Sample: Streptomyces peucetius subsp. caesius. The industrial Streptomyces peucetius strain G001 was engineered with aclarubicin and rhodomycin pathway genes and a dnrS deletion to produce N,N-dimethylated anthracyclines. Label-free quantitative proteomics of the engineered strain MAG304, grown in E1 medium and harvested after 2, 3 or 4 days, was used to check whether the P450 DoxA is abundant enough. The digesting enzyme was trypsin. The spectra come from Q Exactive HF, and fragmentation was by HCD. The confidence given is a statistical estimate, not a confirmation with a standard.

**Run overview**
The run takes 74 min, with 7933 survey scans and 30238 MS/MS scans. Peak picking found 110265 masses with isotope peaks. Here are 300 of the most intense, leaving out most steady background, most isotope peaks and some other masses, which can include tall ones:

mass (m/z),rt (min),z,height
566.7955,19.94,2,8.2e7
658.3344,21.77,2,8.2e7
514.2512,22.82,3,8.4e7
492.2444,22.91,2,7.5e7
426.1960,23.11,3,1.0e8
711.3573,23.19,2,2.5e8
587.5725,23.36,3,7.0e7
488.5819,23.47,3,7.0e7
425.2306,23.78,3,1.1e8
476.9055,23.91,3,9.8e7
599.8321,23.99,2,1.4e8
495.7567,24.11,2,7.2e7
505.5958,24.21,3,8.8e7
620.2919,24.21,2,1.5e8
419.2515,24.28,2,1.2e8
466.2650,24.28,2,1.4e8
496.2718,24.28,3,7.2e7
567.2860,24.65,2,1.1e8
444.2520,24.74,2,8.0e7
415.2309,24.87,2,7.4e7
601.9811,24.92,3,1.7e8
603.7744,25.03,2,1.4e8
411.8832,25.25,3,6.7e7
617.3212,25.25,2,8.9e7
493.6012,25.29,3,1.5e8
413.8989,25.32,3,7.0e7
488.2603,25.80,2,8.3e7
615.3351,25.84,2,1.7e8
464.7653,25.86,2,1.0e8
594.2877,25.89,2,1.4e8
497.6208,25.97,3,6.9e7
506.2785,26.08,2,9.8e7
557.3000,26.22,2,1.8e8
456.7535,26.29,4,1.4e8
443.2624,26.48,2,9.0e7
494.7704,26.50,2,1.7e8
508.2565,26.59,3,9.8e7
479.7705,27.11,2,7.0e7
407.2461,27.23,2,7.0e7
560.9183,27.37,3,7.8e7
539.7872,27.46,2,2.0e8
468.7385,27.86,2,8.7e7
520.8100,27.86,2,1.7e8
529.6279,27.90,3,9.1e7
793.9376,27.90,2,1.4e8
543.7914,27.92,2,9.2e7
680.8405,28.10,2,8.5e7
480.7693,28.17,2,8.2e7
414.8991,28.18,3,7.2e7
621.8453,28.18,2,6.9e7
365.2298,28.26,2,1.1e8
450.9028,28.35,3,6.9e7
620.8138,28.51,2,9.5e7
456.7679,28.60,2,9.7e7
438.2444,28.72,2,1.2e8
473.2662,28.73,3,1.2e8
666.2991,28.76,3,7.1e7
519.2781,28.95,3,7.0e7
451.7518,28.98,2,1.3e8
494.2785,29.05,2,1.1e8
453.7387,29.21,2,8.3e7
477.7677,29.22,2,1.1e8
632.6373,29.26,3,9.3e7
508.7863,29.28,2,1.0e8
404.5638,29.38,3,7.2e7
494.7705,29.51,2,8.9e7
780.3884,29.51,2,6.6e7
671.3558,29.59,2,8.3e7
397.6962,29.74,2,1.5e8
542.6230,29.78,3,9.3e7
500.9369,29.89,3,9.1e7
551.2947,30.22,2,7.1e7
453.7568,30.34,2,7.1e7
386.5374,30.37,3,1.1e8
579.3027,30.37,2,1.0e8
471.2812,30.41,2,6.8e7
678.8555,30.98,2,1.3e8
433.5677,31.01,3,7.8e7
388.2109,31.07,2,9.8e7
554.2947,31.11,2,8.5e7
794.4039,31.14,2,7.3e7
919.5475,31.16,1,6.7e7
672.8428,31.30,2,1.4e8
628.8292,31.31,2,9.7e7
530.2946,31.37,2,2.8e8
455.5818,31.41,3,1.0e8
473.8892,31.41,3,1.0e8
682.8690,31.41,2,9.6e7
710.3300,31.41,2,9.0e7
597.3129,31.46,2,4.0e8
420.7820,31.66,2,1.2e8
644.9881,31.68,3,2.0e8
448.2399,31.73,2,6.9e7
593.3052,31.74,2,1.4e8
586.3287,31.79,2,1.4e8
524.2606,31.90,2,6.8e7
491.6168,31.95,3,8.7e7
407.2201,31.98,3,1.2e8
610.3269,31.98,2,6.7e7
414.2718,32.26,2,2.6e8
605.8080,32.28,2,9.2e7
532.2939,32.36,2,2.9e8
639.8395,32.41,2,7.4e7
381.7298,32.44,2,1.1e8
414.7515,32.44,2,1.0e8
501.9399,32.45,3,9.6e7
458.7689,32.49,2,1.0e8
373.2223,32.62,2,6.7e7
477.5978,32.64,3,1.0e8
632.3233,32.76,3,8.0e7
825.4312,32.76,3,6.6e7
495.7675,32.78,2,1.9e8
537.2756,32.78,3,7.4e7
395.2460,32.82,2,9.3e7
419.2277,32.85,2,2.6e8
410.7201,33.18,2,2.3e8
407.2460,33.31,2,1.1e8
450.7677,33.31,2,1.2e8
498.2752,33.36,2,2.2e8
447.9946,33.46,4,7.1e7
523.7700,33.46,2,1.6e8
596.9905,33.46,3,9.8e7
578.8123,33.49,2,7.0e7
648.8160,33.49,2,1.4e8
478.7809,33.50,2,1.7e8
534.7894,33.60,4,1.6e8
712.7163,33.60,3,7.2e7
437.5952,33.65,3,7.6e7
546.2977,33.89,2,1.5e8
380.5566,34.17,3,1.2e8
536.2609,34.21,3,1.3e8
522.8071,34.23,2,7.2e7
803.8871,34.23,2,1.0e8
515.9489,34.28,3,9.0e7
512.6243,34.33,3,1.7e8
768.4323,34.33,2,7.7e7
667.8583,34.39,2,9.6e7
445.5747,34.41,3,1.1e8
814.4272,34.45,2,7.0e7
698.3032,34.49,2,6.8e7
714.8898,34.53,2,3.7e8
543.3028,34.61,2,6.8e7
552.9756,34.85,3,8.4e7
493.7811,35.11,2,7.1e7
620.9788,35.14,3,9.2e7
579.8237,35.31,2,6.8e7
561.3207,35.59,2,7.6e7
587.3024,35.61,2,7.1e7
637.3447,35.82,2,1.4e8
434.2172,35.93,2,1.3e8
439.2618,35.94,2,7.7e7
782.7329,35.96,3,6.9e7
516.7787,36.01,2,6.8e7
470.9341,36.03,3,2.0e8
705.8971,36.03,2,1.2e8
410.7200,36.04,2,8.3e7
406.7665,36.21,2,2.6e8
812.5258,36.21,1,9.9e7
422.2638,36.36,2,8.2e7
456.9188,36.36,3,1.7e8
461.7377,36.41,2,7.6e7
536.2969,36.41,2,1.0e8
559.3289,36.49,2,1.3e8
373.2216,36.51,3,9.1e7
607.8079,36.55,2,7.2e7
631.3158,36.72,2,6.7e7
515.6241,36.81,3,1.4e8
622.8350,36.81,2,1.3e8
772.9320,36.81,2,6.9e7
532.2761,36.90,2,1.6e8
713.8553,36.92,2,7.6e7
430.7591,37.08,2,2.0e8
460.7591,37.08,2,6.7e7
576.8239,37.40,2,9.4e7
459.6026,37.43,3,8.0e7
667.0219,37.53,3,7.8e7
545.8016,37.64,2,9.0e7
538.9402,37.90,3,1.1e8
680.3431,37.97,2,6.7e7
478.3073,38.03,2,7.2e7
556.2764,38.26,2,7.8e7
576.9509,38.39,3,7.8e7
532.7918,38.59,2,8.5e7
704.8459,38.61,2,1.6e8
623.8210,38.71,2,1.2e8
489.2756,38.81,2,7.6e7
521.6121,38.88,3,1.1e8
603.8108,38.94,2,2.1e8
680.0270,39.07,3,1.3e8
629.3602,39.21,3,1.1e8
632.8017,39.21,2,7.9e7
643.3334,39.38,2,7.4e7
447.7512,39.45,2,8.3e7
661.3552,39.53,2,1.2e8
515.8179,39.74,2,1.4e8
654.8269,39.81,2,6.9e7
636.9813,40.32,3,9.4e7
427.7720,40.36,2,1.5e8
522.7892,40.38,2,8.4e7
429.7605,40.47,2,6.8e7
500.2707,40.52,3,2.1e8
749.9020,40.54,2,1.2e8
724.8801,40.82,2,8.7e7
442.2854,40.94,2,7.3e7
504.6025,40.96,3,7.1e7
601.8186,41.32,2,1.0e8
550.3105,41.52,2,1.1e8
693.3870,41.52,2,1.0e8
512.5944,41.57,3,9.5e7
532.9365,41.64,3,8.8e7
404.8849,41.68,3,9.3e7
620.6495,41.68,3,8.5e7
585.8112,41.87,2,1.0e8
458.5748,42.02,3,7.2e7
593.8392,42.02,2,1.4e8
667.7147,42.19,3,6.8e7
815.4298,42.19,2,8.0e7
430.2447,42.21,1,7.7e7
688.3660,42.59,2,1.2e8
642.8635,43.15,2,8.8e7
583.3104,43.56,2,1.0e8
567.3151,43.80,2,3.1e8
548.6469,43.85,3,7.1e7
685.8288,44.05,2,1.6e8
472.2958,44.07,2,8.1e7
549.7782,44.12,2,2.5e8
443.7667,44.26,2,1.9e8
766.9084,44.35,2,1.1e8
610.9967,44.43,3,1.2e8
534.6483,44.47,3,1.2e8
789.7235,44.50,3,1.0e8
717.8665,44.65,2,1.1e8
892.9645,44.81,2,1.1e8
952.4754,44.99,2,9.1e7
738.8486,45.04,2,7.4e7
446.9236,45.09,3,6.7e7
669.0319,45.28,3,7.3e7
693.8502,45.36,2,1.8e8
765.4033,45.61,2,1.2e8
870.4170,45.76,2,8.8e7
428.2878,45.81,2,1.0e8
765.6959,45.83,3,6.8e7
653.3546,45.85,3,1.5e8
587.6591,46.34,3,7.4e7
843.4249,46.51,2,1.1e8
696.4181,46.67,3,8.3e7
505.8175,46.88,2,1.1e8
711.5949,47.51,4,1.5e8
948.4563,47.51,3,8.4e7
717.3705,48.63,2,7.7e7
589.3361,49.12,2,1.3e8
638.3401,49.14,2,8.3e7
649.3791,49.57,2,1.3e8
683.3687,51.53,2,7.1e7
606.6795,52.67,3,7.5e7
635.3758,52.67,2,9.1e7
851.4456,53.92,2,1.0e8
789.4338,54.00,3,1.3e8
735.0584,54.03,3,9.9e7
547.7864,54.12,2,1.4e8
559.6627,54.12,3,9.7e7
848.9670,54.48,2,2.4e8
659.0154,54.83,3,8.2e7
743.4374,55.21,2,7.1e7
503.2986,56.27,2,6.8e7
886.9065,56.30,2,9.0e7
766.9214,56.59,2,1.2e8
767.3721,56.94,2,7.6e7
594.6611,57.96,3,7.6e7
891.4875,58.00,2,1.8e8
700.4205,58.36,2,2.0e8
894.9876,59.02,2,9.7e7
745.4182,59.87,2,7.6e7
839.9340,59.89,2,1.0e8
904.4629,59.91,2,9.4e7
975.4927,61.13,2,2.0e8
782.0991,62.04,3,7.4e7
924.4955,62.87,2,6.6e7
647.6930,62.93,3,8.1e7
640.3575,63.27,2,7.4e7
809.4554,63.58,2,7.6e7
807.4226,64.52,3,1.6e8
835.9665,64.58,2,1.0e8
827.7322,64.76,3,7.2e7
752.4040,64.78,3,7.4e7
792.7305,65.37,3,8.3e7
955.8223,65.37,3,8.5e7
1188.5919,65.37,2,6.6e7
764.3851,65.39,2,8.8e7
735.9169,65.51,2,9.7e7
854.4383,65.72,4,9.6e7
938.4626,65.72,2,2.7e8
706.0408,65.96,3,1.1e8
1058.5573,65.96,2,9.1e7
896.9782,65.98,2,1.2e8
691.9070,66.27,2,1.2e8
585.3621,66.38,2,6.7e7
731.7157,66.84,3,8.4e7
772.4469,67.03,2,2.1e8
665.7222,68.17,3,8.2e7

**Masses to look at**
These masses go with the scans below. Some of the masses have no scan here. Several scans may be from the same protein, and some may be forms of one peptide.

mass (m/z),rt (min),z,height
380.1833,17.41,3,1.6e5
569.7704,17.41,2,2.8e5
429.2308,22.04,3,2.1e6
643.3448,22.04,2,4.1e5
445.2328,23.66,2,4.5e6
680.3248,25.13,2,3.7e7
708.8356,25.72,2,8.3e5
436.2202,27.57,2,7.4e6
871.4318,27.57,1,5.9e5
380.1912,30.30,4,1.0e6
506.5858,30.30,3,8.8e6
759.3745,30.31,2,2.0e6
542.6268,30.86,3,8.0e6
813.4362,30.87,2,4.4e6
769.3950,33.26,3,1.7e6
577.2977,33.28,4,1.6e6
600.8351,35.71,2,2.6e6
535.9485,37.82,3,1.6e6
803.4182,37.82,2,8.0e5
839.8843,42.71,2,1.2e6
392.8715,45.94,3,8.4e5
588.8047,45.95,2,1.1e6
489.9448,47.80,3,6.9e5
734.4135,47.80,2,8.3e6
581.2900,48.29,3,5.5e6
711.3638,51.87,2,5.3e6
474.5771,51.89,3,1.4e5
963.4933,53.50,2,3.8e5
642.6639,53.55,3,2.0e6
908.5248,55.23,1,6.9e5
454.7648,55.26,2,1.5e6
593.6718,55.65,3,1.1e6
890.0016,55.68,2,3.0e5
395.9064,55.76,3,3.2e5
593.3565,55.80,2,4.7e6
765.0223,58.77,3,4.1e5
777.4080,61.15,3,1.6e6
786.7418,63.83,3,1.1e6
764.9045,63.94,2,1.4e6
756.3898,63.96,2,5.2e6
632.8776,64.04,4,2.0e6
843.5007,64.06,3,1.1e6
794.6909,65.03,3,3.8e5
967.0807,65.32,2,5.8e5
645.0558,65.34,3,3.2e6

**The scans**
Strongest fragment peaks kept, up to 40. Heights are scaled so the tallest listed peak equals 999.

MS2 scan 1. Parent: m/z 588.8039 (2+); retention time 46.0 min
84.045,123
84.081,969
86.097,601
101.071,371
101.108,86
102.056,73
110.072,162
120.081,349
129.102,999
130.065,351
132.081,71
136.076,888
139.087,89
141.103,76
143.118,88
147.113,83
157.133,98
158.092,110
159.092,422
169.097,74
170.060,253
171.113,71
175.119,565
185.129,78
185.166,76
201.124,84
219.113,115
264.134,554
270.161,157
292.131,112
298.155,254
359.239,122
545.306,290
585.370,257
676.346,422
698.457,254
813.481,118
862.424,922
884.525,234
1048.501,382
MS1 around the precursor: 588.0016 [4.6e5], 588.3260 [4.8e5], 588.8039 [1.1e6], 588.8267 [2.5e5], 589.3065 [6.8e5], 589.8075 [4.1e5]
Proposed sequence: KWWMGELAR - 99%
Annotation:
175.12: y1 +R
359.24: y3 +LA
545.31: y5 +GE
676.35: y6 +M
862.42: y7 +W
1048.50: y8 +W
158.09: y1-NH3
298.16: b2-NH3
101.11: a1
84.05: imm. E-H2O
84.08: imm. K-NH3
86.10: imm. L/I
102.06: imm. E
159.09: imm. W

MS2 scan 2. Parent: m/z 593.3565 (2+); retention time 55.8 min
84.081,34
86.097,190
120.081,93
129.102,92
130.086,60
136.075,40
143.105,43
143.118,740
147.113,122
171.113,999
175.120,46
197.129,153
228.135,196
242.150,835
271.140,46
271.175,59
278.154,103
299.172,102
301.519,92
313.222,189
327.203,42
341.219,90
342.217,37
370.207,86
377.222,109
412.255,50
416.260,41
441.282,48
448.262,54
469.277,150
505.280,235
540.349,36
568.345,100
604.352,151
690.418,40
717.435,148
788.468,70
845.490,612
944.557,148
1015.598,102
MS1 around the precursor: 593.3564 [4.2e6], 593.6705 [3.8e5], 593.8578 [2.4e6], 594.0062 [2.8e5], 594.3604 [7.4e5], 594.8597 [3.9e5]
Proposed sequence: VAAVGALVGAVMK - 99%
Annotation:
147.11: y1 +K
278.15: y2 +M
377.22: y3 +V
448.26: y4 +A
505.28: y5 +G
604.35: y6 +V
717.44: y7 +L
788.47: y8 +A
845.49: y9 +G
944.56: y10 +V
1015.60: y11 +A
171.11: b2 +VA
242.15: b3 +A
341.22: b4 +V
469.28: b6 +GA
129.10: y1-H2O
130.09: y1-NH3
143.12: a2
313.22: a4
441.28: a6
228.14: internal-AVG
299.17: internal-AAVG
327.20: internal-VGAV
84.08: imm. K-NH3
86.10: imm. L/I

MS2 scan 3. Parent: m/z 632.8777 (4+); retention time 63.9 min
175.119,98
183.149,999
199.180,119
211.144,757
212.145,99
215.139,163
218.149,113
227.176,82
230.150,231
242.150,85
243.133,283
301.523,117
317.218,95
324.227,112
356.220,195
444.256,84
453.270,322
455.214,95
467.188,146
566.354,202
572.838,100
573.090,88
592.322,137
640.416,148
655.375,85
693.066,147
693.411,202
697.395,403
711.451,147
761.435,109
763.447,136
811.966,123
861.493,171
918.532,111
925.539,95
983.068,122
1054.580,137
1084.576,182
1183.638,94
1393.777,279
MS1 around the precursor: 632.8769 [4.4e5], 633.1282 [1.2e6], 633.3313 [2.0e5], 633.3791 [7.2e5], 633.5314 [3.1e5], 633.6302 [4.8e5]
Proposed sequence: AGIPLIEIVTKPIVGAGERAPEVAK - 90%
Annotation:
218.15: y2 +AK
317.22: y3 +V
1084.58: y11
1183.64: y12 +V
592.32: y12²⁺
1393.78: y14 +PI
697.40: y14²⁺
761.44: y15²⁺ +K
811.97: y16²⁺ +T
861.49: y17²⁺ +V
655.38: y19³⁺ +EI
693.07: y20³⁺ +I
242.15: b3 +AGI
324.23: internal-IPL
356.22: internal-LIE
453.27: internal-PLIE
566.35: internal-PLIEI

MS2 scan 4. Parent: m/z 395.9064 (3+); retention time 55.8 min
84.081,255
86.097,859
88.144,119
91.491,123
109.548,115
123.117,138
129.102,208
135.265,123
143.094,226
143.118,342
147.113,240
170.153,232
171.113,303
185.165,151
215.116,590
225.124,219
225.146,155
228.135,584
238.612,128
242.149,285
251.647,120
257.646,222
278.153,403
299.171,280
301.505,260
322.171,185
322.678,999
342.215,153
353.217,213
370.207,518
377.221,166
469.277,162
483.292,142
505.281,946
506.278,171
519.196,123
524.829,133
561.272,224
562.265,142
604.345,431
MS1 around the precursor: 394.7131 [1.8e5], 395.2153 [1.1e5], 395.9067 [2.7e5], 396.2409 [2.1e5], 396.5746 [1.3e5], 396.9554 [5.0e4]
The same neutral mass as scan 2, in a different charge state and at about the same time. The peaks in common include scan 2's b2, b3, b6, y1, y2, y3, y5 and y6.
Proposed sequence: VAAVGALVGAVMK - 99%
Annotation:
147.11: y1 +K
278.15: y2 +M
377.22: y3 +V
505.28: y5 +GA
604.35: y6 +V
171.11: b2 +VA
242.15: b3 +A
469.28: b6 +VGA
129.10: y1-H2O
143.12: a2
228.14: internal-AVG
299.17: internal-AAVG
84.08: imm. K-NH3
86.10: imm. L/I

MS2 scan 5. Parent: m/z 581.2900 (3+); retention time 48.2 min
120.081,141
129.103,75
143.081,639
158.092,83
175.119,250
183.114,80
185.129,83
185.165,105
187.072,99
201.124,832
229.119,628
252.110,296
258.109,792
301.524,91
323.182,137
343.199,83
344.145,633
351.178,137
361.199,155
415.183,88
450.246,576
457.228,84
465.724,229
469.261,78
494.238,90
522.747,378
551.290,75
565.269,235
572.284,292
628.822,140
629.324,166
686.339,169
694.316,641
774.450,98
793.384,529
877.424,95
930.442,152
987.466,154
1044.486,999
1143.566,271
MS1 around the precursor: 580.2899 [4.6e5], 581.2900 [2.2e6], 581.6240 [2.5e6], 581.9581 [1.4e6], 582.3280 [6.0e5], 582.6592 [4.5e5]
Proposed sequence: AADLDLVGGHVEDAFGR - 99%
Annotation:
175.12: y1 +R
450.25: y4 +AFG
565.27: y5 +D
694.32: y6 +E
793.38: y7 +V
930.44: y8 +H
465.72: y8²⁺
987.47: y9 +G
494.24: y9²⁺
1044.49: y10 +G
522.75: y10²⁺
572.28: y11²⁺ +V
628.82: y12²⁺ +L
686.34: y13²⁺ +D
143.08: b2 +AA
258.11: b3 +D
158.09: y1-NH3
361.20: y3-H2O
187.07: internal-AD
201.12: internal-DL-CO
229.12: internal-DL
252.11: internal-GGH
344.15: internal-DLD
351.18: internal-VGGH
415.18: internal-ADLD
457.23: internal-DLDL
120.08: imm. F
629.32: y12²⁺ isotope

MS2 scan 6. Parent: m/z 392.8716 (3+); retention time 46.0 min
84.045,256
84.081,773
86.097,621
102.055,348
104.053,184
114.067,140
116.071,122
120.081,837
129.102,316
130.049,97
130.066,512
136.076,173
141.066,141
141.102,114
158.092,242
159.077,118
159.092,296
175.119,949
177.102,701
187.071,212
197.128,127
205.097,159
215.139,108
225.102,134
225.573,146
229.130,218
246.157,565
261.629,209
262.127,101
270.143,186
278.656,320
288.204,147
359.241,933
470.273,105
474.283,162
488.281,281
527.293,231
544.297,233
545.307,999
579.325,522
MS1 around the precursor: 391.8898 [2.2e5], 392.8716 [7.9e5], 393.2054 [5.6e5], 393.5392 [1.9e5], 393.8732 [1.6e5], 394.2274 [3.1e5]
Same neutral mass as scan 1, at another charge and at about the same time. The peaks in common include scan 1's y1, y3 and y5.
Proposed sequence: KWWMGELAR - 99%
Annotation:
175.12: y1 +R
246.16: y2 +A
359.24: y3 +L
488.28: y4 +E
545.31: y5 +G
158.09: b2²⁺ +KW
229.13: y2-NH3
470.27: y4-H2O
527.29: y5-H2O
159.08: internal-GE-CO
187.07: internal-GE
84.05: imm. E-H2O
84.08: imm. K-NH3
86.10: imm. L/I
102.06: imm. E
104.05: imm. M
159.09: imm. W

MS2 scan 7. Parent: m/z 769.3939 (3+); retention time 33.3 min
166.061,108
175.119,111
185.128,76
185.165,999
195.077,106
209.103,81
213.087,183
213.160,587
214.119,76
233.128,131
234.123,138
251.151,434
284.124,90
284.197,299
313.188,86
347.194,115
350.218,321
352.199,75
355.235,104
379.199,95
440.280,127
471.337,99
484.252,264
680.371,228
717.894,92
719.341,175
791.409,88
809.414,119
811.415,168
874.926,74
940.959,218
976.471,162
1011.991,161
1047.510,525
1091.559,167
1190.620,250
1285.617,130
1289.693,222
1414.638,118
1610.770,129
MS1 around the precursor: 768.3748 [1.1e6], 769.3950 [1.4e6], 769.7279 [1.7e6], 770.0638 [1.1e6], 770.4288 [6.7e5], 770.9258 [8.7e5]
Proposed sequence: VIAAAGSDERVELADEPVHAEK - 90%
Annotation:
347.19: y3 +AEK
484.25: y4 +H
680.37: y6 +PV
809.41: y7 +E
811.42: y14²⁺
940.96: y17²⁺ +GSD
976.47: y18²⁺ +A
1011.99: y19²⁺ +A
1047.51: y20²⁺ +A
213.16: b2 +VI
284.20: b3 +A
355.24: b4 +A
791.41: y7-H2O
185.17: a2
185.13: internal-IA
209.10: internal-HA
214.12: internal-AAA

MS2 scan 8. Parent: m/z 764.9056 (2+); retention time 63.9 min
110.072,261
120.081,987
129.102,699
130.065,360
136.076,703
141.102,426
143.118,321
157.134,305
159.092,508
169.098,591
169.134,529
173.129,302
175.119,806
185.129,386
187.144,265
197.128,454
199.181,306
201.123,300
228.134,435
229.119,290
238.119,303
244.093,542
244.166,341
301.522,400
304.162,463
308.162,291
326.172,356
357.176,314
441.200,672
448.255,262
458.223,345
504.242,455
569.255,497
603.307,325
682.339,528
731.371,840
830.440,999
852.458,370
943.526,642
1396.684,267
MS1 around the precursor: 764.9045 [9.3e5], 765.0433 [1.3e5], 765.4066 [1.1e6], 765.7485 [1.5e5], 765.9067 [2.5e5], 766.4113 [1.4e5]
Proposed sequence: QTLDQLVQVAEER - 99%
Annotation:
175.12: y1 +R
304.16: y2 +E
504.24: y4 +AE
603.31: y5 +V
731.37: y6 +Q
830.44: y7 +V
943.53: y8 +L
458.22: b4
357.18: y6-H2O²⁺
326.17: b3-NH3
441.20: b4-NH3
569.26: b5-NH3
682.34: b6-NH3

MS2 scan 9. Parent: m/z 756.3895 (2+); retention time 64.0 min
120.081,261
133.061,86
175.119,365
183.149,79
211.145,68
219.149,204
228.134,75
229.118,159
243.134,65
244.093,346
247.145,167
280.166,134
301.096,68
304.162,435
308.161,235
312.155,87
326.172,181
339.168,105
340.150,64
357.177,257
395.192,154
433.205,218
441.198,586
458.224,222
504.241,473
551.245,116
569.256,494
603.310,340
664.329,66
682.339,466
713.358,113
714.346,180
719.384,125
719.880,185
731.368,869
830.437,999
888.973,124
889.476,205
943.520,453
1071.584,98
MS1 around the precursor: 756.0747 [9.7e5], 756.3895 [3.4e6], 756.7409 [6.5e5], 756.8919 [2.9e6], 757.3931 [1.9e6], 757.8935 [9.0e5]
Relative to scan 8, the neutral mass is about 17.03 Da lighter. Shared peaks include scan 8's y1, y2, y4, y5, y6, y7 and y8. Moved by the same mass: scan 8's b4 to 441.20.
Proposed sequence: [Gln->pyro-Glu]-QTLDQLVQVAEER - 99%
Annotation:
175.12: y1 +R
304.16: y2 +E
433.21: y3 +E
504.24: y4 +A
603.31: y5 +V
731.37: y6 +Q
830.44: y7 +V
943.52: y8 +L
1071.58: y9 +Q
326.17: b3 +[Gln->pyro-Glu]-QTL
441.20: b4 +D
569.26: b5 +Q
682.34: b6 +L
713.36: y6-H2O
714.35: y6-NH3
308.16: b3-H2O
551.25: b5-H2O
664.33: b6-H2O
228.13: internal-VQ
229.12: internal-LD
244.09: internal-DQ
357.18: internal-LDQ
458.22: internal-TLDQ

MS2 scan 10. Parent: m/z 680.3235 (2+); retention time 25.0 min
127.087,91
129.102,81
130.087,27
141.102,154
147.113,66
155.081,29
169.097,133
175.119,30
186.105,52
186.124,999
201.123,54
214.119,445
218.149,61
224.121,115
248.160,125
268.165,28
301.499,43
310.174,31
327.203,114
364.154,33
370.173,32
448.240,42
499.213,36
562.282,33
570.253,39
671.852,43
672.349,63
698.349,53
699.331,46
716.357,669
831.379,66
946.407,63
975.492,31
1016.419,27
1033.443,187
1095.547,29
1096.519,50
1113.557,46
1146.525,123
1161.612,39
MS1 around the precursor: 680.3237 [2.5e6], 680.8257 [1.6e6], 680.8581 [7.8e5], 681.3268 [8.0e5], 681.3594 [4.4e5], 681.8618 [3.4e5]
Proposed sequence: NVLSDDPGNTEAK - 99%
Annotation:
147.11: y1 +K
218.15: y2 +A
448.24: y4 +TE
562.28: y5 +N
716.36: y7 +PG
831.38: y8 +D
946.41: y9 +D
1033.44: y10 +S
1146.53: y11 +L
214.12: b2 +NV
327.20: b3 +L
129.10: y1-H2O
130.09: y1-NH3
201.12: y2-NH3
698.35: y7-H2O
699.33: y7-NH3
1016.42: y10-NH3
310.17: b3-NH3
186.12: a2
127.09: internal-PG-CO
155.08: internal-PG
370.17: internal-PGNT
499.21: internal-PGNTE
570.25: internal-PGNTEA

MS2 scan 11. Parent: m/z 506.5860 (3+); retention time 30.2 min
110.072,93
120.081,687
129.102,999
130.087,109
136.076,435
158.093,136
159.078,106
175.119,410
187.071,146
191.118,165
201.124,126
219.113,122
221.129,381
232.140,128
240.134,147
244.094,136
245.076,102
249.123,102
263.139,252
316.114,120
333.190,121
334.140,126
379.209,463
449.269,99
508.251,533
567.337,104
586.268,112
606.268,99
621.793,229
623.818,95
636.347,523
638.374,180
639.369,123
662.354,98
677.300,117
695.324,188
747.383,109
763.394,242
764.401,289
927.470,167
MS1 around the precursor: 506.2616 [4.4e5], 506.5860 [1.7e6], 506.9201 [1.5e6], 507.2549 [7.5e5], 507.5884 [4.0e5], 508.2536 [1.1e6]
Proposed sequence: KFADEYQKEFGR - 99%
Annotation:
175.12: y1 +R
232.14: y2 +G
379.21: y3 +F
508.25: y4 +E
636.35: y5 +K
764.40: y6 +Q
927.47: y7 +Y
586.27: y9²⁺ +DE
621.79: y10²⁺ +A
695.32: y11²⁺ +F
158.09: y1-NH3
747.38: y6-NH3
159.08: internal-AD-CO
187.07: internal-AD
191.12: internal-FA-CO
219.11: internal-FA
245.08: internal-DE
316.11: internal-ADE
334.14: internal-FAD
120.08: imm. F
136.08: imm. Y

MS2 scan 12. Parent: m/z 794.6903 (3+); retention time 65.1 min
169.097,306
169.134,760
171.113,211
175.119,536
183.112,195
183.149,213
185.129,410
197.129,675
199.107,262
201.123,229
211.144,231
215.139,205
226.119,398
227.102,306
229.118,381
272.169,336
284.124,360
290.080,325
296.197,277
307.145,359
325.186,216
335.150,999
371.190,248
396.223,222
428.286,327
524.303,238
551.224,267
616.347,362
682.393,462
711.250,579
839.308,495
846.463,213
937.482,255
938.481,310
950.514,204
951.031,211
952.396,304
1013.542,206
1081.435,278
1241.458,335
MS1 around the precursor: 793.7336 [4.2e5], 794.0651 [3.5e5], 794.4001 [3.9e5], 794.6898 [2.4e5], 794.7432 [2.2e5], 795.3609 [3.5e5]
Proposed sequence: STGSPVVLDVWC[Carbamidomethyl]ELQC[Carbamidomethyl]TDC[Carbamidomethyl]R - 90%
Annotation:
175.12: y1 +R
335.15: y2 +C[Carbamidomethyl]
551.22: y4 +TD
711.25: y5 +C[Carbamidomethyl]
839.31: y6 +Q
952.40: y7 +L
1081.44: y8 +E
1241.46: y9 +C[Carbamidomethyl]
937.48: b10-H2O
296.20: internal-PVV
371.19: internal-ELQ
524.30: internal-PVVLD

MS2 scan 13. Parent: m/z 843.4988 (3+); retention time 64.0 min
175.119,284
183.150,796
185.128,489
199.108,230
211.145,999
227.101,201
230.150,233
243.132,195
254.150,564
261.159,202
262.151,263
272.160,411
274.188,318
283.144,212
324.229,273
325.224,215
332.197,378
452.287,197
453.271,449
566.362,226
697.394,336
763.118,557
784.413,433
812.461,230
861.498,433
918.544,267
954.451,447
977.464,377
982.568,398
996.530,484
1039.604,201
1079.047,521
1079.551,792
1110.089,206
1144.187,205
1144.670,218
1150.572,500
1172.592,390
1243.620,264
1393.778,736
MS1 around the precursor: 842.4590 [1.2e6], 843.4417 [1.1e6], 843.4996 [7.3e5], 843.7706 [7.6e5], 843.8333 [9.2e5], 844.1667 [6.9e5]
Same neutral mass as scan 3, in a different charge state and at about the same time. Recurring here: that scan's y14, y14²⁺ and y17²⁺.
Proposed sequence: AGIPLIEIVTKPIVGAGERAPEVAK - 90%
Annotation:
272.16: y5²⁺
1393.78: y14
697.39: y14²⁺
861.50: y17²⁺ +VTK
982.57: y19²⁺ +EI
763.12: y22³⁺ +PLI
452.29: b5

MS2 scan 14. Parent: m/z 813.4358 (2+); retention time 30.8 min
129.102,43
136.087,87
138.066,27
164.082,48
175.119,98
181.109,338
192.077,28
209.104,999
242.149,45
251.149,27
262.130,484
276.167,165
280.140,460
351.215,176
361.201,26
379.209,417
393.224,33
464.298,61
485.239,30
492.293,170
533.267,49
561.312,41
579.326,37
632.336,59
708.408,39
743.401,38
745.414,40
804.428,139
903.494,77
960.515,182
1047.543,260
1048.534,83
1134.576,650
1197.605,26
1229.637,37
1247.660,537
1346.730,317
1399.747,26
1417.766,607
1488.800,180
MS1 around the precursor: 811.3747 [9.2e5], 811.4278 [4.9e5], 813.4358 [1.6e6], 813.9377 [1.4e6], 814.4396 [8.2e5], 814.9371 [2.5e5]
Proposed sequence: HAAVLSSGGTIVQETR - 99%
Annotation:
175.12: y1 +R
276.17: y2 +T
533.27: y4 +QE
632.34: y5 +V
745.41: y6 +I
903.49: y8 +GT
960.52: y9 +G
1047.54: y10 +S
1134.58: y11 +S
1247.66: y12 +L
1346.73: y13 +V
1417.77: y14 +A
1488.80: y15 +A
209.10: b2 +HA
280.14: b3 +A
379.21: b4 +V
492.29: b5 +L
579.33: b6 +S
1399.75: y14-H2O
262.13: b3-H2O
361.20: b4-H2O
561.31: b6-H2O
181.11: a2
351.22: a4
464.30: a5
804.43: p-H2O²⁺
242.15: internal-AAV

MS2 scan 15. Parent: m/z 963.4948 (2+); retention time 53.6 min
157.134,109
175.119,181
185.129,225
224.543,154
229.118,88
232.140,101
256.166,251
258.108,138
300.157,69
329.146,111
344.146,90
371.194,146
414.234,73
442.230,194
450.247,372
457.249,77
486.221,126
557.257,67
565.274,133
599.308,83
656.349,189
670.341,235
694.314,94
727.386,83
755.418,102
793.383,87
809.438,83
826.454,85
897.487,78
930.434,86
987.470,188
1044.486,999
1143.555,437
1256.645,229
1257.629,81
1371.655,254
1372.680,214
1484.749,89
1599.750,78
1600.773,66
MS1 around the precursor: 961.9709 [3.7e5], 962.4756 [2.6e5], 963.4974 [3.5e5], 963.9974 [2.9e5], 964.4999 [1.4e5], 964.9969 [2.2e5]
Against scan 5, the neutral mass is about 184.13 Da heavier. Shared peaks include scan 5's y1, y4, y5, y6, y7, y9 and y10. Shifted by that mass: that scan's b3 to 442.23 (b5 here).
Proposed sequence: IAAADLDLVGGHVEDAFGR - 99%
Annotation:
175.12: y1 +R
232.14: y2 +G
450.25: y4 +AF
565.27: y5 +D
694.31: y6 +E
793.38: y7 +V
987.47: y9 +GH
1044.49: y10 +G
1143.56: y11 +V
1256.65: y12 +L
1371.66: y13 +D
1484.75: y14 +L
185.13: b2 +IA
256.17: b3 +A
442.23: b5 +AD
670.34: b7 +LD
157.13: a2
414.23: a5
229.12: internal-DL
258.11: internal-AAD
300.16: internal-ADL
329.15: internal-AAAD
344.15: internal-DLD
371.19: internal-AADL

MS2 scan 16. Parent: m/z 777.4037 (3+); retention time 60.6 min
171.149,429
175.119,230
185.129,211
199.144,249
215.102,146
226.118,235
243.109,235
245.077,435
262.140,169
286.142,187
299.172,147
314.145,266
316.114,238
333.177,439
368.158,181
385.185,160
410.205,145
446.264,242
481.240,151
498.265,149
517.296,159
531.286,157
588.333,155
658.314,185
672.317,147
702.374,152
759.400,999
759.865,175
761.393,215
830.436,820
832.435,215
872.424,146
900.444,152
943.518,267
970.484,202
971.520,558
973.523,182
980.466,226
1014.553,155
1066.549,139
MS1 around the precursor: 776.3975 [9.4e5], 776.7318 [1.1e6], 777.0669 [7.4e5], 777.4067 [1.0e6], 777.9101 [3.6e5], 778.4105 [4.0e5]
Proposed sequence: VVSDEGALGAAVDEAIAGNAAIADK at M+3 - 99%
Annotation:
262.14: y2 +DK
333.18: y3 +A
446.26: y4 +I
517.30: y5 +A
588.33: y6 +A
702.37: y7 +N
759.40: y8 +G
830.44: y9 +A
943.52: y10 +I
1014.55: y11 +A
199.14: b2 +VV
658.31: b7
970.48: b11
171.15: a2
185.13: internal-AL
215.10: internal-VD
243.11: internal-AGN
245.08: internal-DE
286.14: internal-AVD
299.17: internal-GALG
314.15: internal-AGNA
316.11: internal-DEA

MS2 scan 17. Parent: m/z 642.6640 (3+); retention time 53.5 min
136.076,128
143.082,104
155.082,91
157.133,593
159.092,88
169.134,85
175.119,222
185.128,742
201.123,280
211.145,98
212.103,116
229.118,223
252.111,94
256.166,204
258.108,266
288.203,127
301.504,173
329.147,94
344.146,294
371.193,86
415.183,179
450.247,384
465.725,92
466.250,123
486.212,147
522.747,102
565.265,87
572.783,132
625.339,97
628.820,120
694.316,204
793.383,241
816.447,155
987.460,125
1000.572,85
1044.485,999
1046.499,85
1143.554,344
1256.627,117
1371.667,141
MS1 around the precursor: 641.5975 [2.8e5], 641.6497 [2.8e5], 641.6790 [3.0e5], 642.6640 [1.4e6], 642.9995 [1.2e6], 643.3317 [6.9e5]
The same neutral mass as scan 15, at another charge and at about the same time. The peaks in common include that scan's y4, y6, y7, y9, y10, y11, y12 and y13.
Proposed sequence: IAAADLDLVGGHVEDAFGR - 99%
Annotation:
175.12: y1 +R
450.25: y4 +AFG
694.32: y6 +ED
793.38: y7 +V
465.73: y8²⁺ +H
987.46: y9 +G
1044.49: y10 +G
522.75: y10²⁺
1143.55: y11 +V
1256.63: y12 +L
628.82: y12²⁺
1371.67: y13 +D
185.13: b2 +IA
256.17: b3 +A
157.13: a2
143.08: internal-AA
201.12: internal-DL-CO
229.12: internal-DL
252.11: internal-GGH
258.11: internal-AAD
329.15: internal-AAAD
344.15: internal-DLD
371.19: internal-AADL
415.18: internal-ADLD

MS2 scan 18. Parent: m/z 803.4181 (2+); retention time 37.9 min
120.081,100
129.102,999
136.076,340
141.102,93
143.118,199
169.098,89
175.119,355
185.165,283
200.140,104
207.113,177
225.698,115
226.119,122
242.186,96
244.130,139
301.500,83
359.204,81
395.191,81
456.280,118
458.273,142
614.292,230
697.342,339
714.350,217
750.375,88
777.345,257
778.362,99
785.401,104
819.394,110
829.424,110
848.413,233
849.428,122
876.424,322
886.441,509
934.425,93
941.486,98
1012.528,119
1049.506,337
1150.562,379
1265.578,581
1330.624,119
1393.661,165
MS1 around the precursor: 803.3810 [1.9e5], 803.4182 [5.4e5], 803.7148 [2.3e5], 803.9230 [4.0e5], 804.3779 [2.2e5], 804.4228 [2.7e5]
Proposed sequence: VLKDTYGGYYTLGR - 99%
Annotation:
175.12: y1 +R
829.42: y7
886.44: y8 +G
1049.51: y9 +Y
1150.56: y10 +T
1265.58: y11 +D
1393.66: y12 +K
697.34: y12²⁺
456.28: b4
185.17: a2
242.19: internal-LK
244.13: internal-KD
136.08: imm. Y

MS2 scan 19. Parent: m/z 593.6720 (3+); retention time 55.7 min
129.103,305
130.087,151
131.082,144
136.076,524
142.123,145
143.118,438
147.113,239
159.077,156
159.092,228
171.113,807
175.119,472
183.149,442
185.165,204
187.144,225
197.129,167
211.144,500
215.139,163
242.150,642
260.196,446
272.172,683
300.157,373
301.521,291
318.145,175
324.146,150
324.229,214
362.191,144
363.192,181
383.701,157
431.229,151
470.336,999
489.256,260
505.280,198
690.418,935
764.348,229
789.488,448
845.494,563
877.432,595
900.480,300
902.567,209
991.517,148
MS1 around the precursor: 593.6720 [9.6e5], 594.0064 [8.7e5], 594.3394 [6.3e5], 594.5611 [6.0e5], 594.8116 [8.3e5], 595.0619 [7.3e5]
Proposed sequence: ITWHGPGQLVGYPILK - 99%
Annotation:
147.11: y1 +K
260.20: y2 +L
187.14: y3²⁺ +I
470.34: y4 +P
690.42: y6 +GY
789.49: y7 +V
902.57: y8 +L
215.14: b2 +IT
877.43: b8
129.10: y1-H2O
130.09: y1-NH3
197.13: b2-H2O
318.15: internal-GYP
324.23: internal-PIL
431.23: internal-GYPI
136.08: imm. Y
159.09: imm. W

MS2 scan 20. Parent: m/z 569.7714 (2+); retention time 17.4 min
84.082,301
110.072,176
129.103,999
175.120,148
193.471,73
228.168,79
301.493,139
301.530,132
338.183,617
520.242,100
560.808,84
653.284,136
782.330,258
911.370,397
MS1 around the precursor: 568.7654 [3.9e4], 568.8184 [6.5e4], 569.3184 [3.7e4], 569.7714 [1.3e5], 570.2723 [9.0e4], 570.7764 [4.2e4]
Proposed sequence: VKEEAEDYR - 99%
Annotation:
175.12: y1 +R
338.18: y2 +Y
653.28: y5 +AED
782.33: y6 +E
911.37: y7 +E
520.24: y8²⁺ +K
228.17: b2 +VK
84.08: imm. K-NH3

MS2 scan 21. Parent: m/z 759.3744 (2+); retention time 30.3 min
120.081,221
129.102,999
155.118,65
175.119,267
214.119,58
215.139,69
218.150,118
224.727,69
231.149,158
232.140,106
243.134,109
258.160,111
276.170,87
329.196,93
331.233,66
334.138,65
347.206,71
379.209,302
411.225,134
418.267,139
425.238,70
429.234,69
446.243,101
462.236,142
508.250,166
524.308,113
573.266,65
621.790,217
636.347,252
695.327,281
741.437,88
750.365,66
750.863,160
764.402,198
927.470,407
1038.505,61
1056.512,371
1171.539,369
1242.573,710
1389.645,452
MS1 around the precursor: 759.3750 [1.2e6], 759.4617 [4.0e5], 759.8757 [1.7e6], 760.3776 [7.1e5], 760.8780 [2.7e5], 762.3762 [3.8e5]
The same neutral mass as scan 11, in a different charge state and at about the same time. Recurring here: scan 11's y2, y3, y4, y5, y6, y7, y10²⁺ and y11²⁺.
Proposed sequence: KFADEYQKEFGR - 99%
Annotation:
175.12: y1 +R
232.14: y2 +G
379.21: y3 +F
508.25: y4 +E
636.35: y5 +K
764.40: y6 +Q
927.47: y7 +Y
1056.51: y8 +E
1171.54: y9 +D
1242.57: y10 +A
621.79: y10²⁺
1389.65: y11 +F
695.33: y11²⁺
276.17: b2 +KF
347.21: b3 +A
462.24: b4 +D
1038.51: y8-H2O
258.16: b2-H2O
329.20: b3-H2O
573.27: b5-H2O
750.37: p-H2O²⁺
750.86: p-NH3²⁺
334.14: internal-FAD
120.08: imm. F

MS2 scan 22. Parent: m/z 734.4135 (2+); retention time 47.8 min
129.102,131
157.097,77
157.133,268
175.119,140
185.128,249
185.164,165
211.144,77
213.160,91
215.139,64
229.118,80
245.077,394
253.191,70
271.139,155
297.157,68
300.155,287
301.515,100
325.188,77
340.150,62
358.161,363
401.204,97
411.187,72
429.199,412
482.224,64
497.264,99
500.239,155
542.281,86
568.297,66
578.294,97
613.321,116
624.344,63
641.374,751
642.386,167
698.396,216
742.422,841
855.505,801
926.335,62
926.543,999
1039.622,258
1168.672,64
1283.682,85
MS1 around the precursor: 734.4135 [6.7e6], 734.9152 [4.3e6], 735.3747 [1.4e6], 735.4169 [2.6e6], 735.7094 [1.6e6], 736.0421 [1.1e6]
Proposed sequence: ALDELAITPAQVAR - 99%
Annotation:
175.12: y1 +R
641.37: y6
742.42: y7 +T
855.51: y8 +I
926.54: y9 +A
1039.62: y10 +L
1168.67: y11 +E
1283.68: y12 +D
185.13: b2 +AL
300.16: b3 +D
429.20: b4 +E
542.28: b5 +L
613.32: b6 +A
624.34: y6-NH3
411.19: b4-H2O
157.13: a2
401.20: a4
215.14: internal-IT
229.12: internal-LD
245.08: internal-DE
297.16: internal-PAQ
340.15: internal-LDE-H2O
358.16: internal-LDE

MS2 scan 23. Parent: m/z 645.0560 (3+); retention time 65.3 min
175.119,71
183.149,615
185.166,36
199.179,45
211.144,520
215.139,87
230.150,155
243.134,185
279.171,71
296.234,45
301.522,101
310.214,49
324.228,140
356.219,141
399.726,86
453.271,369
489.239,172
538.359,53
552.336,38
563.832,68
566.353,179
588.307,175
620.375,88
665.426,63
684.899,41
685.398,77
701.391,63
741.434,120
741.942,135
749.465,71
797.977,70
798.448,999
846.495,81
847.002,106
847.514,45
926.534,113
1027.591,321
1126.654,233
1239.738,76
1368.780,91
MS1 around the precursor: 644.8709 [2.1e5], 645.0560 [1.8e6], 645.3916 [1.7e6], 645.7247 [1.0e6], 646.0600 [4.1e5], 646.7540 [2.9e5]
Compared with scan 13, this peptide measures about 595.33 Da lighter. Moved by the same mass, divided by the ion's charge: scan 13's y14 to 798.45 (y8 here), y14²⁺ to 399.73 (y8²⁺ here), y17²⁺ to 563.83 (y11²⁺ here), y19²⁺ to 684.90 (y13²⁺ here).
Proposed sequence: AGIPLIEIVTKPIVGAGER - 99%
Annotation:
175.12: y1 +R
489.24: y5
588.31: y6 +V
701.39: y7 +I
798.45: y8 +P
399.73: y8²⁺
926.53: y9 +K
1027.59: y10 +T
1126.65: y11 +V
563.83: y11²⁺
1239.74: y12 +I
620.38: y12²⁺
1368.78: y13 +E
684.90: y13²⁺
741.43: y14²⁺ +I
797.98: y15²⁺ +L
846.50: y16²⁺ +P
183.15: internal-IP-CO
211.14: internal-IP
215.14: internal-IE-CO
230.15: internal-TK
243.13: internal-IE
310.21: internal-PIV
324.23: internal-IPL
356.22: internal-LIE
453.27: internal-PLIE
566.35: internal-PLIEI
665.43: internal-PLIEIV
741.94: y14²⁺ isotope
847.00: y16²⁺ isotope

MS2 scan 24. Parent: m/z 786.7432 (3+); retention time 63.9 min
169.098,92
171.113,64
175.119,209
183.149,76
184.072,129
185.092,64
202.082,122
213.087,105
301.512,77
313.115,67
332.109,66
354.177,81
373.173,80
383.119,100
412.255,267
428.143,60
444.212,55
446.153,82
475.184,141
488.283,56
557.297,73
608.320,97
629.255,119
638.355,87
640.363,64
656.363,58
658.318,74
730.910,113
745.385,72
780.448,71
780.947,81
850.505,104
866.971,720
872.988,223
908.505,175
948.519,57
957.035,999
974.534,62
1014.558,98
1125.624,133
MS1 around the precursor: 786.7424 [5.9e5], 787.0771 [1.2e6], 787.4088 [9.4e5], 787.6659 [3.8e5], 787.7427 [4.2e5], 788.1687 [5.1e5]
Proposed sequence: unknown

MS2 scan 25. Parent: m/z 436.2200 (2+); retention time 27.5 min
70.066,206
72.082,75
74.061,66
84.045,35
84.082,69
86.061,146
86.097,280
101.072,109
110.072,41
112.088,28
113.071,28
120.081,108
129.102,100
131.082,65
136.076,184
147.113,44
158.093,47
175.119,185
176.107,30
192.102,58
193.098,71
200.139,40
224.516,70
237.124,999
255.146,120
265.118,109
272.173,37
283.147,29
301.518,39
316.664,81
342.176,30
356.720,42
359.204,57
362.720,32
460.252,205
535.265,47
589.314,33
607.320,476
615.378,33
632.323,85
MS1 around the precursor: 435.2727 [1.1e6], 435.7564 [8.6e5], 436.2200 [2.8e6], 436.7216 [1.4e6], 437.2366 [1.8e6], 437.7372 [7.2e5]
Proposed sequence: TYFTSPR - 99%
Annotation:
175.12: y1 +R
272.17: y2 +P
359.20: y3 +S
460.25: y4 +T
607.32: y5 +F
265.12: b2 +TY
158.09: y1-NH3
255.15: y2-NH3
342.18: y3-NH3
589.31: y5-H2O
74.06: a1
237.12: a2
70.07: imm. P
112.09: imm. R-NH3
120.08: imm. F
136.08: imm. Y

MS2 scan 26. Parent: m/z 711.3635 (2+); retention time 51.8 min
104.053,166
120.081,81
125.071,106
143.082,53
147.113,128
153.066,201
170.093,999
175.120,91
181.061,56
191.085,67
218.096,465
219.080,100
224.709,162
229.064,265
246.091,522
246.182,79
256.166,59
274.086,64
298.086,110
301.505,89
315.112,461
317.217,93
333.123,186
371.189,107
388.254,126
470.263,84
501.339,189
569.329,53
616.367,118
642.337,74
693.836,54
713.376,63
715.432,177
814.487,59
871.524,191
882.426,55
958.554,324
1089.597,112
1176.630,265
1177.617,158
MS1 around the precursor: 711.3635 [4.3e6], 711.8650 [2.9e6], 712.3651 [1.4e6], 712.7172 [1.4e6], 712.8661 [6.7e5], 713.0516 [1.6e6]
Proposed sequence: NMSMSGVVDLAAVK - 99%
Annotation:
147.11: y1 +K
246.18: y2 +V
317.22: y3 +A
388.25: y4 +A
501.34: y5 +L
616.37: y6 +D
715.43: y7 +V
871.52: y9 +GV
958.55: y10 +S
1089.60: y11 +M
1176.63: y12 +S
246.09: b2 +NM
333.12: b3 +S
229.06: b2-NH3
315.11: b3-H2O
218.10: a2
143.08: internal-AA
191.09: internal-MS-CO
219.08: internal-MS
256.17: internal-GVV
371.19: internal-GVVD
104.05: imm. M

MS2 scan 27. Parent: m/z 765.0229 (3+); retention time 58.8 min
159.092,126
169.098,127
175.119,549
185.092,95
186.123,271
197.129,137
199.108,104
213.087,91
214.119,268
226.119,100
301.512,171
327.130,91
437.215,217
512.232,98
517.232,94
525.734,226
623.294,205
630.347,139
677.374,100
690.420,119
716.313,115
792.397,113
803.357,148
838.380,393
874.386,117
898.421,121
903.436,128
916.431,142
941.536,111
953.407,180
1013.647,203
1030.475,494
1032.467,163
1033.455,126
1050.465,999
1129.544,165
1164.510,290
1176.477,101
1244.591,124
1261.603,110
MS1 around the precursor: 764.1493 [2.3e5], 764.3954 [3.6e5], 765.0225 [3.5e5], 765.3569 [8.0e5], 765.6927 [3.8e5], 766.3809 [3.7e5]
Proposed sequence: GVSMHGFSLNVNPDNTWFDR - 99%
Annotation:
175.12: y1 +R
437.22: y3 +FD
623.29: y4 +W
838.38: y6 +NT
953.41: y7 +D
1050.47: y8 +P
525.73: y8²⁺
1164.51: y9 +N
512.23: b5
716.31: b7 +GF
803.36: b8 +S
916.43: b9 +L
1030.48: b10 +N
1129.54: b11 +V
1032.47: y8-H2O
1033.46: y8-NH3
517.23: y8-NH3²⁺
226.12: b3-H2O
898.42: b9-H2O
185.09: internal-PD-CO
186.12: internal-NV-CO
213.09: internal-PD
214.12: internal-NV
327.13: internal-NPD
159.09: imm. W

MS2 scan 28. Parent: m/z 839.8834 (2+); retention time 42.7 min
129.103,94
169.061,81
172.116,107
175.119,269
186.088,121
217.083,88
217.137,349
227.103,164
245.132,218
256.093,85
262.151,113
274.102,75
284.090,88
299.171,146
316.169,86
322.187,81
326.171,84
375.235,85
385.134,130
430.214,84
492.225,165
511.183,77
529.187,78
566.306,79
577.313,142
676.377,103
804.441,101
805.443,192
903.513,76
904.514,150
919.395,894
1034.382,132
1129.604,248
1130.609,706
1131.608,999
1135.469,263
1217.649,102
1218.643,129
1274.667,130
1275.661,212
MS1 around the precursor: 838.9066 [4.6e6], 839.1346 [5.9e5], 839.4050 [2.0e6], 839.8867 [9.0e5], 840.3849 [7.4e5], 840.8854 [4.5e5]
Proposed sequence: MLANLTDPTGGDAMDR at M+1 - 90%
Annotation:
175.12: y1 +R
492.23: y4 +AMD
919.40: y9
1135.47: y11 +TD
245.13: b2 +ML
316.17: b3 +A
430.21: b4 +N
217.14: a2
299.17: internal-LAN

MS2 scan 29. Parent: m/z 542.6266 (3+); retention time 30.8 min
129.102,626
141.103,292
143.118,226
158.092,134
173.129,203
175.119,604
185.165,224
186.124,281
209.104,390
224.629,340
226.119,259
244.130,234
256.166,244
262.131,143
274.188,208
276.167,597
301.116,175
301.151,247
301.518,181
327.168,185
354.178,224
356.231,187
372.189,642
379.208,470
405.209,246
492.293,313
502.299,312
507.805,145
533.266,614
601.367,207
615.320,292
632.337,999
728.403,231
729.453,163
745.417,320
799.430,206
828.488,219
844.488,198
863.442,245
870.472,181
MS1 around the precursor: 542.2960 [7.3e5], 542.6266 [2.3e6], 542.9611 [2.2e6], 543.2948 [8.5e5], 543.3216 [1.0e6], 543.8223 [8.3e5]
Same neutral mass as scan 14, at another charge and at about the same time. Recurring here: scan 14's b2, b4, b5, y1, y2, y4, y5 and y6.
Proposed sequence: HAAVLSSGGTIVQETR - 99%
Annotation:
175.12: y1 +R
276.17: y2 +T
405.21: y3 +E
533.27: y4 +Q
632.34: y5 +V
745.42: y6 +I
209.10: b2 +HA
379.21: b4 +AV
492.29: b5 +L
158.09: y1-NH3
262.13: b3-H2O
863.44: b10-H2O

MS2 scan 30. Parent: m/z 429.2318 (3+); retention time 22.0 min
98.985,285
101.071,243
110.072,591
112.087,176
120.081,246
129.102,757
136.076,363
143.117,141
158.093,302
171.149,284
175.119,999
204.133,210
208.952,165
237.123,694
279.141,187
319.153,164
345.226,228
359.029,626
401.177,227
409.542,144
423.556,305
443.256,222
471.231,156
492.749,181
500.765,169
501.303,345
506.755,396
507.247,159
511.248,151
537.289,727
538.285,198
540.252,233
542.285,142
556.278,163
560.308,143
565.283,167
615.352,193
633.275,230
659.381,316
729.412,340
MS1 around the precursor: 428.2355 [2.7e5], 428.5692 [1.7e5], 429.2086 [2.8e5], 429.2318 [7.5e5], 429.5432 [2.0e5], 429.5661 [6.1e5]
Proposed sequence: REDRPMGVAVR - 99%
Annotation:
175.12: y1 +R
345.23: y3 +AV
501.30: y5 +GV
729.41: y7 +PM
443.26: y8²⁺ +R
500.77: y9²⁺ +D
565.28: y10²⁺ +E
401.18: b3 +RED
279.14: b4²⁺ +R
471.23: b8²⁺
506.76: b9²⁺ +A
556.28: b10²⁺ +V
158.09: y1-NH3
540.25: b4-NH3
319.15: b5-NH3²⁺
423.56: p-NH3³⁺
112.09: imm. R-NH3

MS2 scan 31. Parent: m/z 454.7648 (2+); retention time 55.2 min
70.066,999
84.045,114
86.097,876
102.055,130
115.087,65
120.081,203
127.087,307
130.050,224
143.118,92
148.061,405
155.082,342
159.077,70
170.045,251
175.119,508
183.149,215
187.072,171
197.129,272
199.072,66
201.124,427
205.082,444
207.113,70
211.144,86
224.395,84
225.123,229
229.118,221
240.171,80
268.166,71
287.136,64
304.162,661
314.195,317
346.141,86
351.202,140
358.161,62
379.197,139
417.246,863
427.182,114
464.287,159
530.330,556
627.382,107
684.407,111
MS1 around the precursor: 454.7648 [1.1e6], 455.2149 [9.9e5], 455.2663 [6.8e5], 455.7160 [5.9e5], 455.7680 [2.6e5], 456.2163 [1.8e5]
Proposed sequence: [Gln->pyro-Glu]-QLGPLLER - 99%
Annotation:
175.12: y1 +R
304.16: y2 +E
417.25: y3 +L
530.33: y4 +L
627.38: y5 +P
314.20: y5²⁺
684.41: y6 +G
225.12: b2 +[Gln->pyro-Glu]-QL
379.20: b4 +GP
287.14: y2-NH3
207.11: b2-H2O
84.05: a1
197.13: a2
351.20: a4
127.09: internal-GP-CO
155.08: internal-GP
183.15: internal-PL-CO
211.14: internal-PL
268.17: internal-LGP
70.07: imm. P
86.10: imm. L/I
102.06: imm. E

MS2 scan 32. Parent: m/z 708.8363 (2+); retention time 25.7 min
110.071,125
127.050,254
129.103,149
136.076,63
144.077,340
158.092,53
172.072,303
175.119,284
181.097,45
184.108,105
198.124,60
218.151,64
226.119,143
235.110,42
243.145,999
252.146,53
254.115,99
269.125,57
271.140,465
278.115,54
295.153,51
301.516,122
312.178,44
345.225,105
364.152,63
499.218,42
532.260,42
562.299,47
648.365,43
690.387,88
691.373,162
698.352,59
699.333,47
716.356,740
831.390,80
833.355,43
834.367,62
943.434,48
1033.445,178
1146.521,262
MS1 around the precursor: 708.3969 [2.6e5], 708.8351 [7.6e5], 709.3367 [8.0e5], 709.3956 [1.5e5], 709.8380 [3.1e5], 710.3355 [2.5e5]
Against scan 10, the neutral mass is about 57.03 Da heavier. Shared peaks include scan 10's y2, y7, y8, y10 and y11. Shifted by that mass: scan 10's b2 to 271.14.
Proposed sequence: [Carbamidomethyl]-NVLSDDPGNTEAK - 85%
Annotation:
218.15: y2 +AK
716.36: y7
831.39: y8 +D
1033.45: y10 +SD
1146.52: y11 +L
172.07: b1 +[Carbamidomethyl]-N
271.14: b2 +V
129.10: y1-H2O
698.35: y7-H2O
699.33: y7-NH3
254.12: b2-NH3
144.08: a1
243.15: a2
269.13: internal-PGN
499.22: internal-PGNTE

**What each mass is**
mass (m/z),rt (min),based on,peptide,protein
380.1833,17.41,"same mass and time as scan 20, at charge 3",VKEEAEDYR,gatB
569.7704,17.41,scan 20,VKEEAEDYR,gatB
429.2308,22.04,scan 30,REDRPMGVAVR,Geranylgeranyl reductase family protein (A0ABY6I9P1)
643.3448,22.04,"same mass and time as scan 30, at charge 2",REDRPMGVAVR,Geranylgeranyl reductase family protein (A0ABY6I9P1)
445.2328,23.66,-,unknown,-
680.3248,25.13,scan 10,NVLSDDPGNTEAK,Tetratricopeptide repeat protein (A0ABY6IBT1)
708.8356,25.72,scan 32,[Carbamidomethyl]-NVLSDDPGNTEAK,Tetratricopeptide repeat protein (A0ABY6IBT1)
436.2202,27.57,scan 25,TYFTSPR,Geranylgeranyl reductase family protein (A0ABY6I9P1)
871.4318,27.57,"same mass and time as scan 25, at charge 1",TYFTSPR,Geranylgeranyl reductase family protein (A0ABY6I9P1)
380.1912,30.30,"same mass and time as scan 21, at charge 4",KFADEYQKEFGR,-
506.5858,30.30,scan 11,KFADEYQKEFGR,-
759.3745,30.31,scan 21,KFADEYQKEFGR,-
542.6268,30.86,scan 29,HAAVLSSGGTIVQETR,gatB
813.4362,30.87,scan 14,HAAVLSSGGTIVQETR,gatB
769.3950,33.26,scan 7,VIAAAGSDERVELADEPVHAEK,-
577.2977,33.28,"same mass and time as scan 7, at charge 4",VIAAAGSDERVELADEPVHAEK,-
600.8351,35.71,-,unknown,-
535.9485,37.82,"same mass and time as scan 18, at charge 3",VLKDTYGGYYTLGR,Geranylgeranyl reductase family protein (A0ABY6I9P1)
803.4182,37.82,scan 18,VLKDTYGGYYTLGR,Geranylgeranyl reductase family protein (A0ABY6I9P1)
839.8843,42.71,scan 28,MLANLTDPTGGDAMDR at M+1,Geranylgeranyl reductase family protein (A0ABY6I9P1)
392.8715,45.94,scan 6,KWWMGELAR,gatB
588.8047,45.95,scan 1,KWWMGELAR,gatB
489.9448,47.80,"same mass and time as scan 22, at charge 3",ALDELAITPAQVAR,gatB
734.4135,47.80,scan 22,ALDELAITPAQVAR,gatB
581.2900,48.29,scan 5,AADLDLVGGHVEDAFGR,Tetratricopeptide repeat protein (A0ABY6IBT1)
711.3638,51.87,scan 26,NMSMSGVVDLAAVK,Tetratricopeptide repeat protein (A0ABY6IBT1)
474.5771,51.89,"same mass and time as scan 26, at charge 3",NMSMSGVVDLAAVK,Tetratricopeptide repeat protein (A0ABY6IBT1)
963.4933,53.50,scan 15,IAAADLDLVGGHVEDAFGR,Tetratricopeptide repeat protein (A0ABY6IBT1)
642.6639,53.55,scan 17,IAAADLDLVGGHVEDAFGR,Tetratricopeptide repeat protein (A0ABY6IBT1)
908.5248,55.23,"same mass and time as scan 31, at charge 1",[Gln->pyro-Glu]-QLGPLLER,Tetratricopeptide repeat protein (A0ABY6IBT1)
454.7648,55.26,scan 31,[Gln->pyro-Glu]-QLGPLLER,Tetratricopeptide repeat protein (A0ABY6IBT1)
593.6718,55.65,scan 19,ITWHGPGQLVGYPILK,lipB
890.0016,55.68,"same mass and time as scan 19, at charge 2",ITWHGPGQLVGYPILK,lipB
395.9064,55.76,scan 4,VAAVGALVGAVMK,gatB
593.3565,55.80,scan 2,VAAVGALVGAVMK,gatB
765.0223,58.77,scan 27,GVSMHGFSLNVNPDNTWFDR,lipB
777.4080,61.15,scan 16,VVSDEGALGAAVDEAIAGNAAIADK at M+3,gatB
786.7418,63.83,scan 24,unknown,-
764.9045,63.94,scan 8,QTLDQLVQVAEER,Tetratricopeptide repeat protein (A0ABY6IBT1)
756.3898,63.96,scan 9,[Gln->pyro-Glu]-QTLDQLVQVAEER,Tetratricopeptide repeat protein (A0ABY6IBT1)
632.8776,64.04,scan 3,AGIPLIEIVTKPIVGAGERAPEVAK,gatB
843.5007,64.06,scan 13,AGIPLIEIVTKPIVGAGERAPEVAK,gatB
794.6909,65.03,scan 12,STGSPVVLDVWC[Carbamidomethyl]ELQC[Carbamidomethyl]TDC[Carbamidomethyl]R,-
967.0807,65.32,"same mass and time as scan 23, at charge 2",AGIPLIEIVTKPIVGAGER,gatB
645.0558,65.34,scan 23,AGIPLIEIVTKPIVGAGER,gatB

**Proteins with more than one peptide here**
- Scans 1, 2, 3, 4, 6, 13, 14, 16, 20, 22, 23 and 29: 8 peptides of Aspartyl/glutamyl-tRNA(Asn/Gln) amidotransferase subunit B (gatB, A0ABY6ICH0). These scans cover residues 167-191, 258-273, 287-295, 368-376, 384-397, 437-461 and 467-479 of its 503 residues.
- Scans 5, 8, 9, 10, 15, 17, 26, 31 and 32: 6 peptides of Tetratricopeptide repeat protein (OGH68_25280, A0ABY6IBT1). These scans cover residues 5-18, 84-91, 148-160, 211-223 and 258-276 of its 322 residues.
- Scans 18, 25, 28 and 30: 4 peptides of Geranylgeranyl reductase family protein (OGH68_21175, A0ABY6I9P1). These scans cover residues 184-201, 356-369 and 401-416 of its 428 residues.
- Scans 19 and 27: 2 peptides of Octanoyltransferase (lipB, A0ABY6I425). These scans cover residues 77-92 and 192-211 of its 280 residues.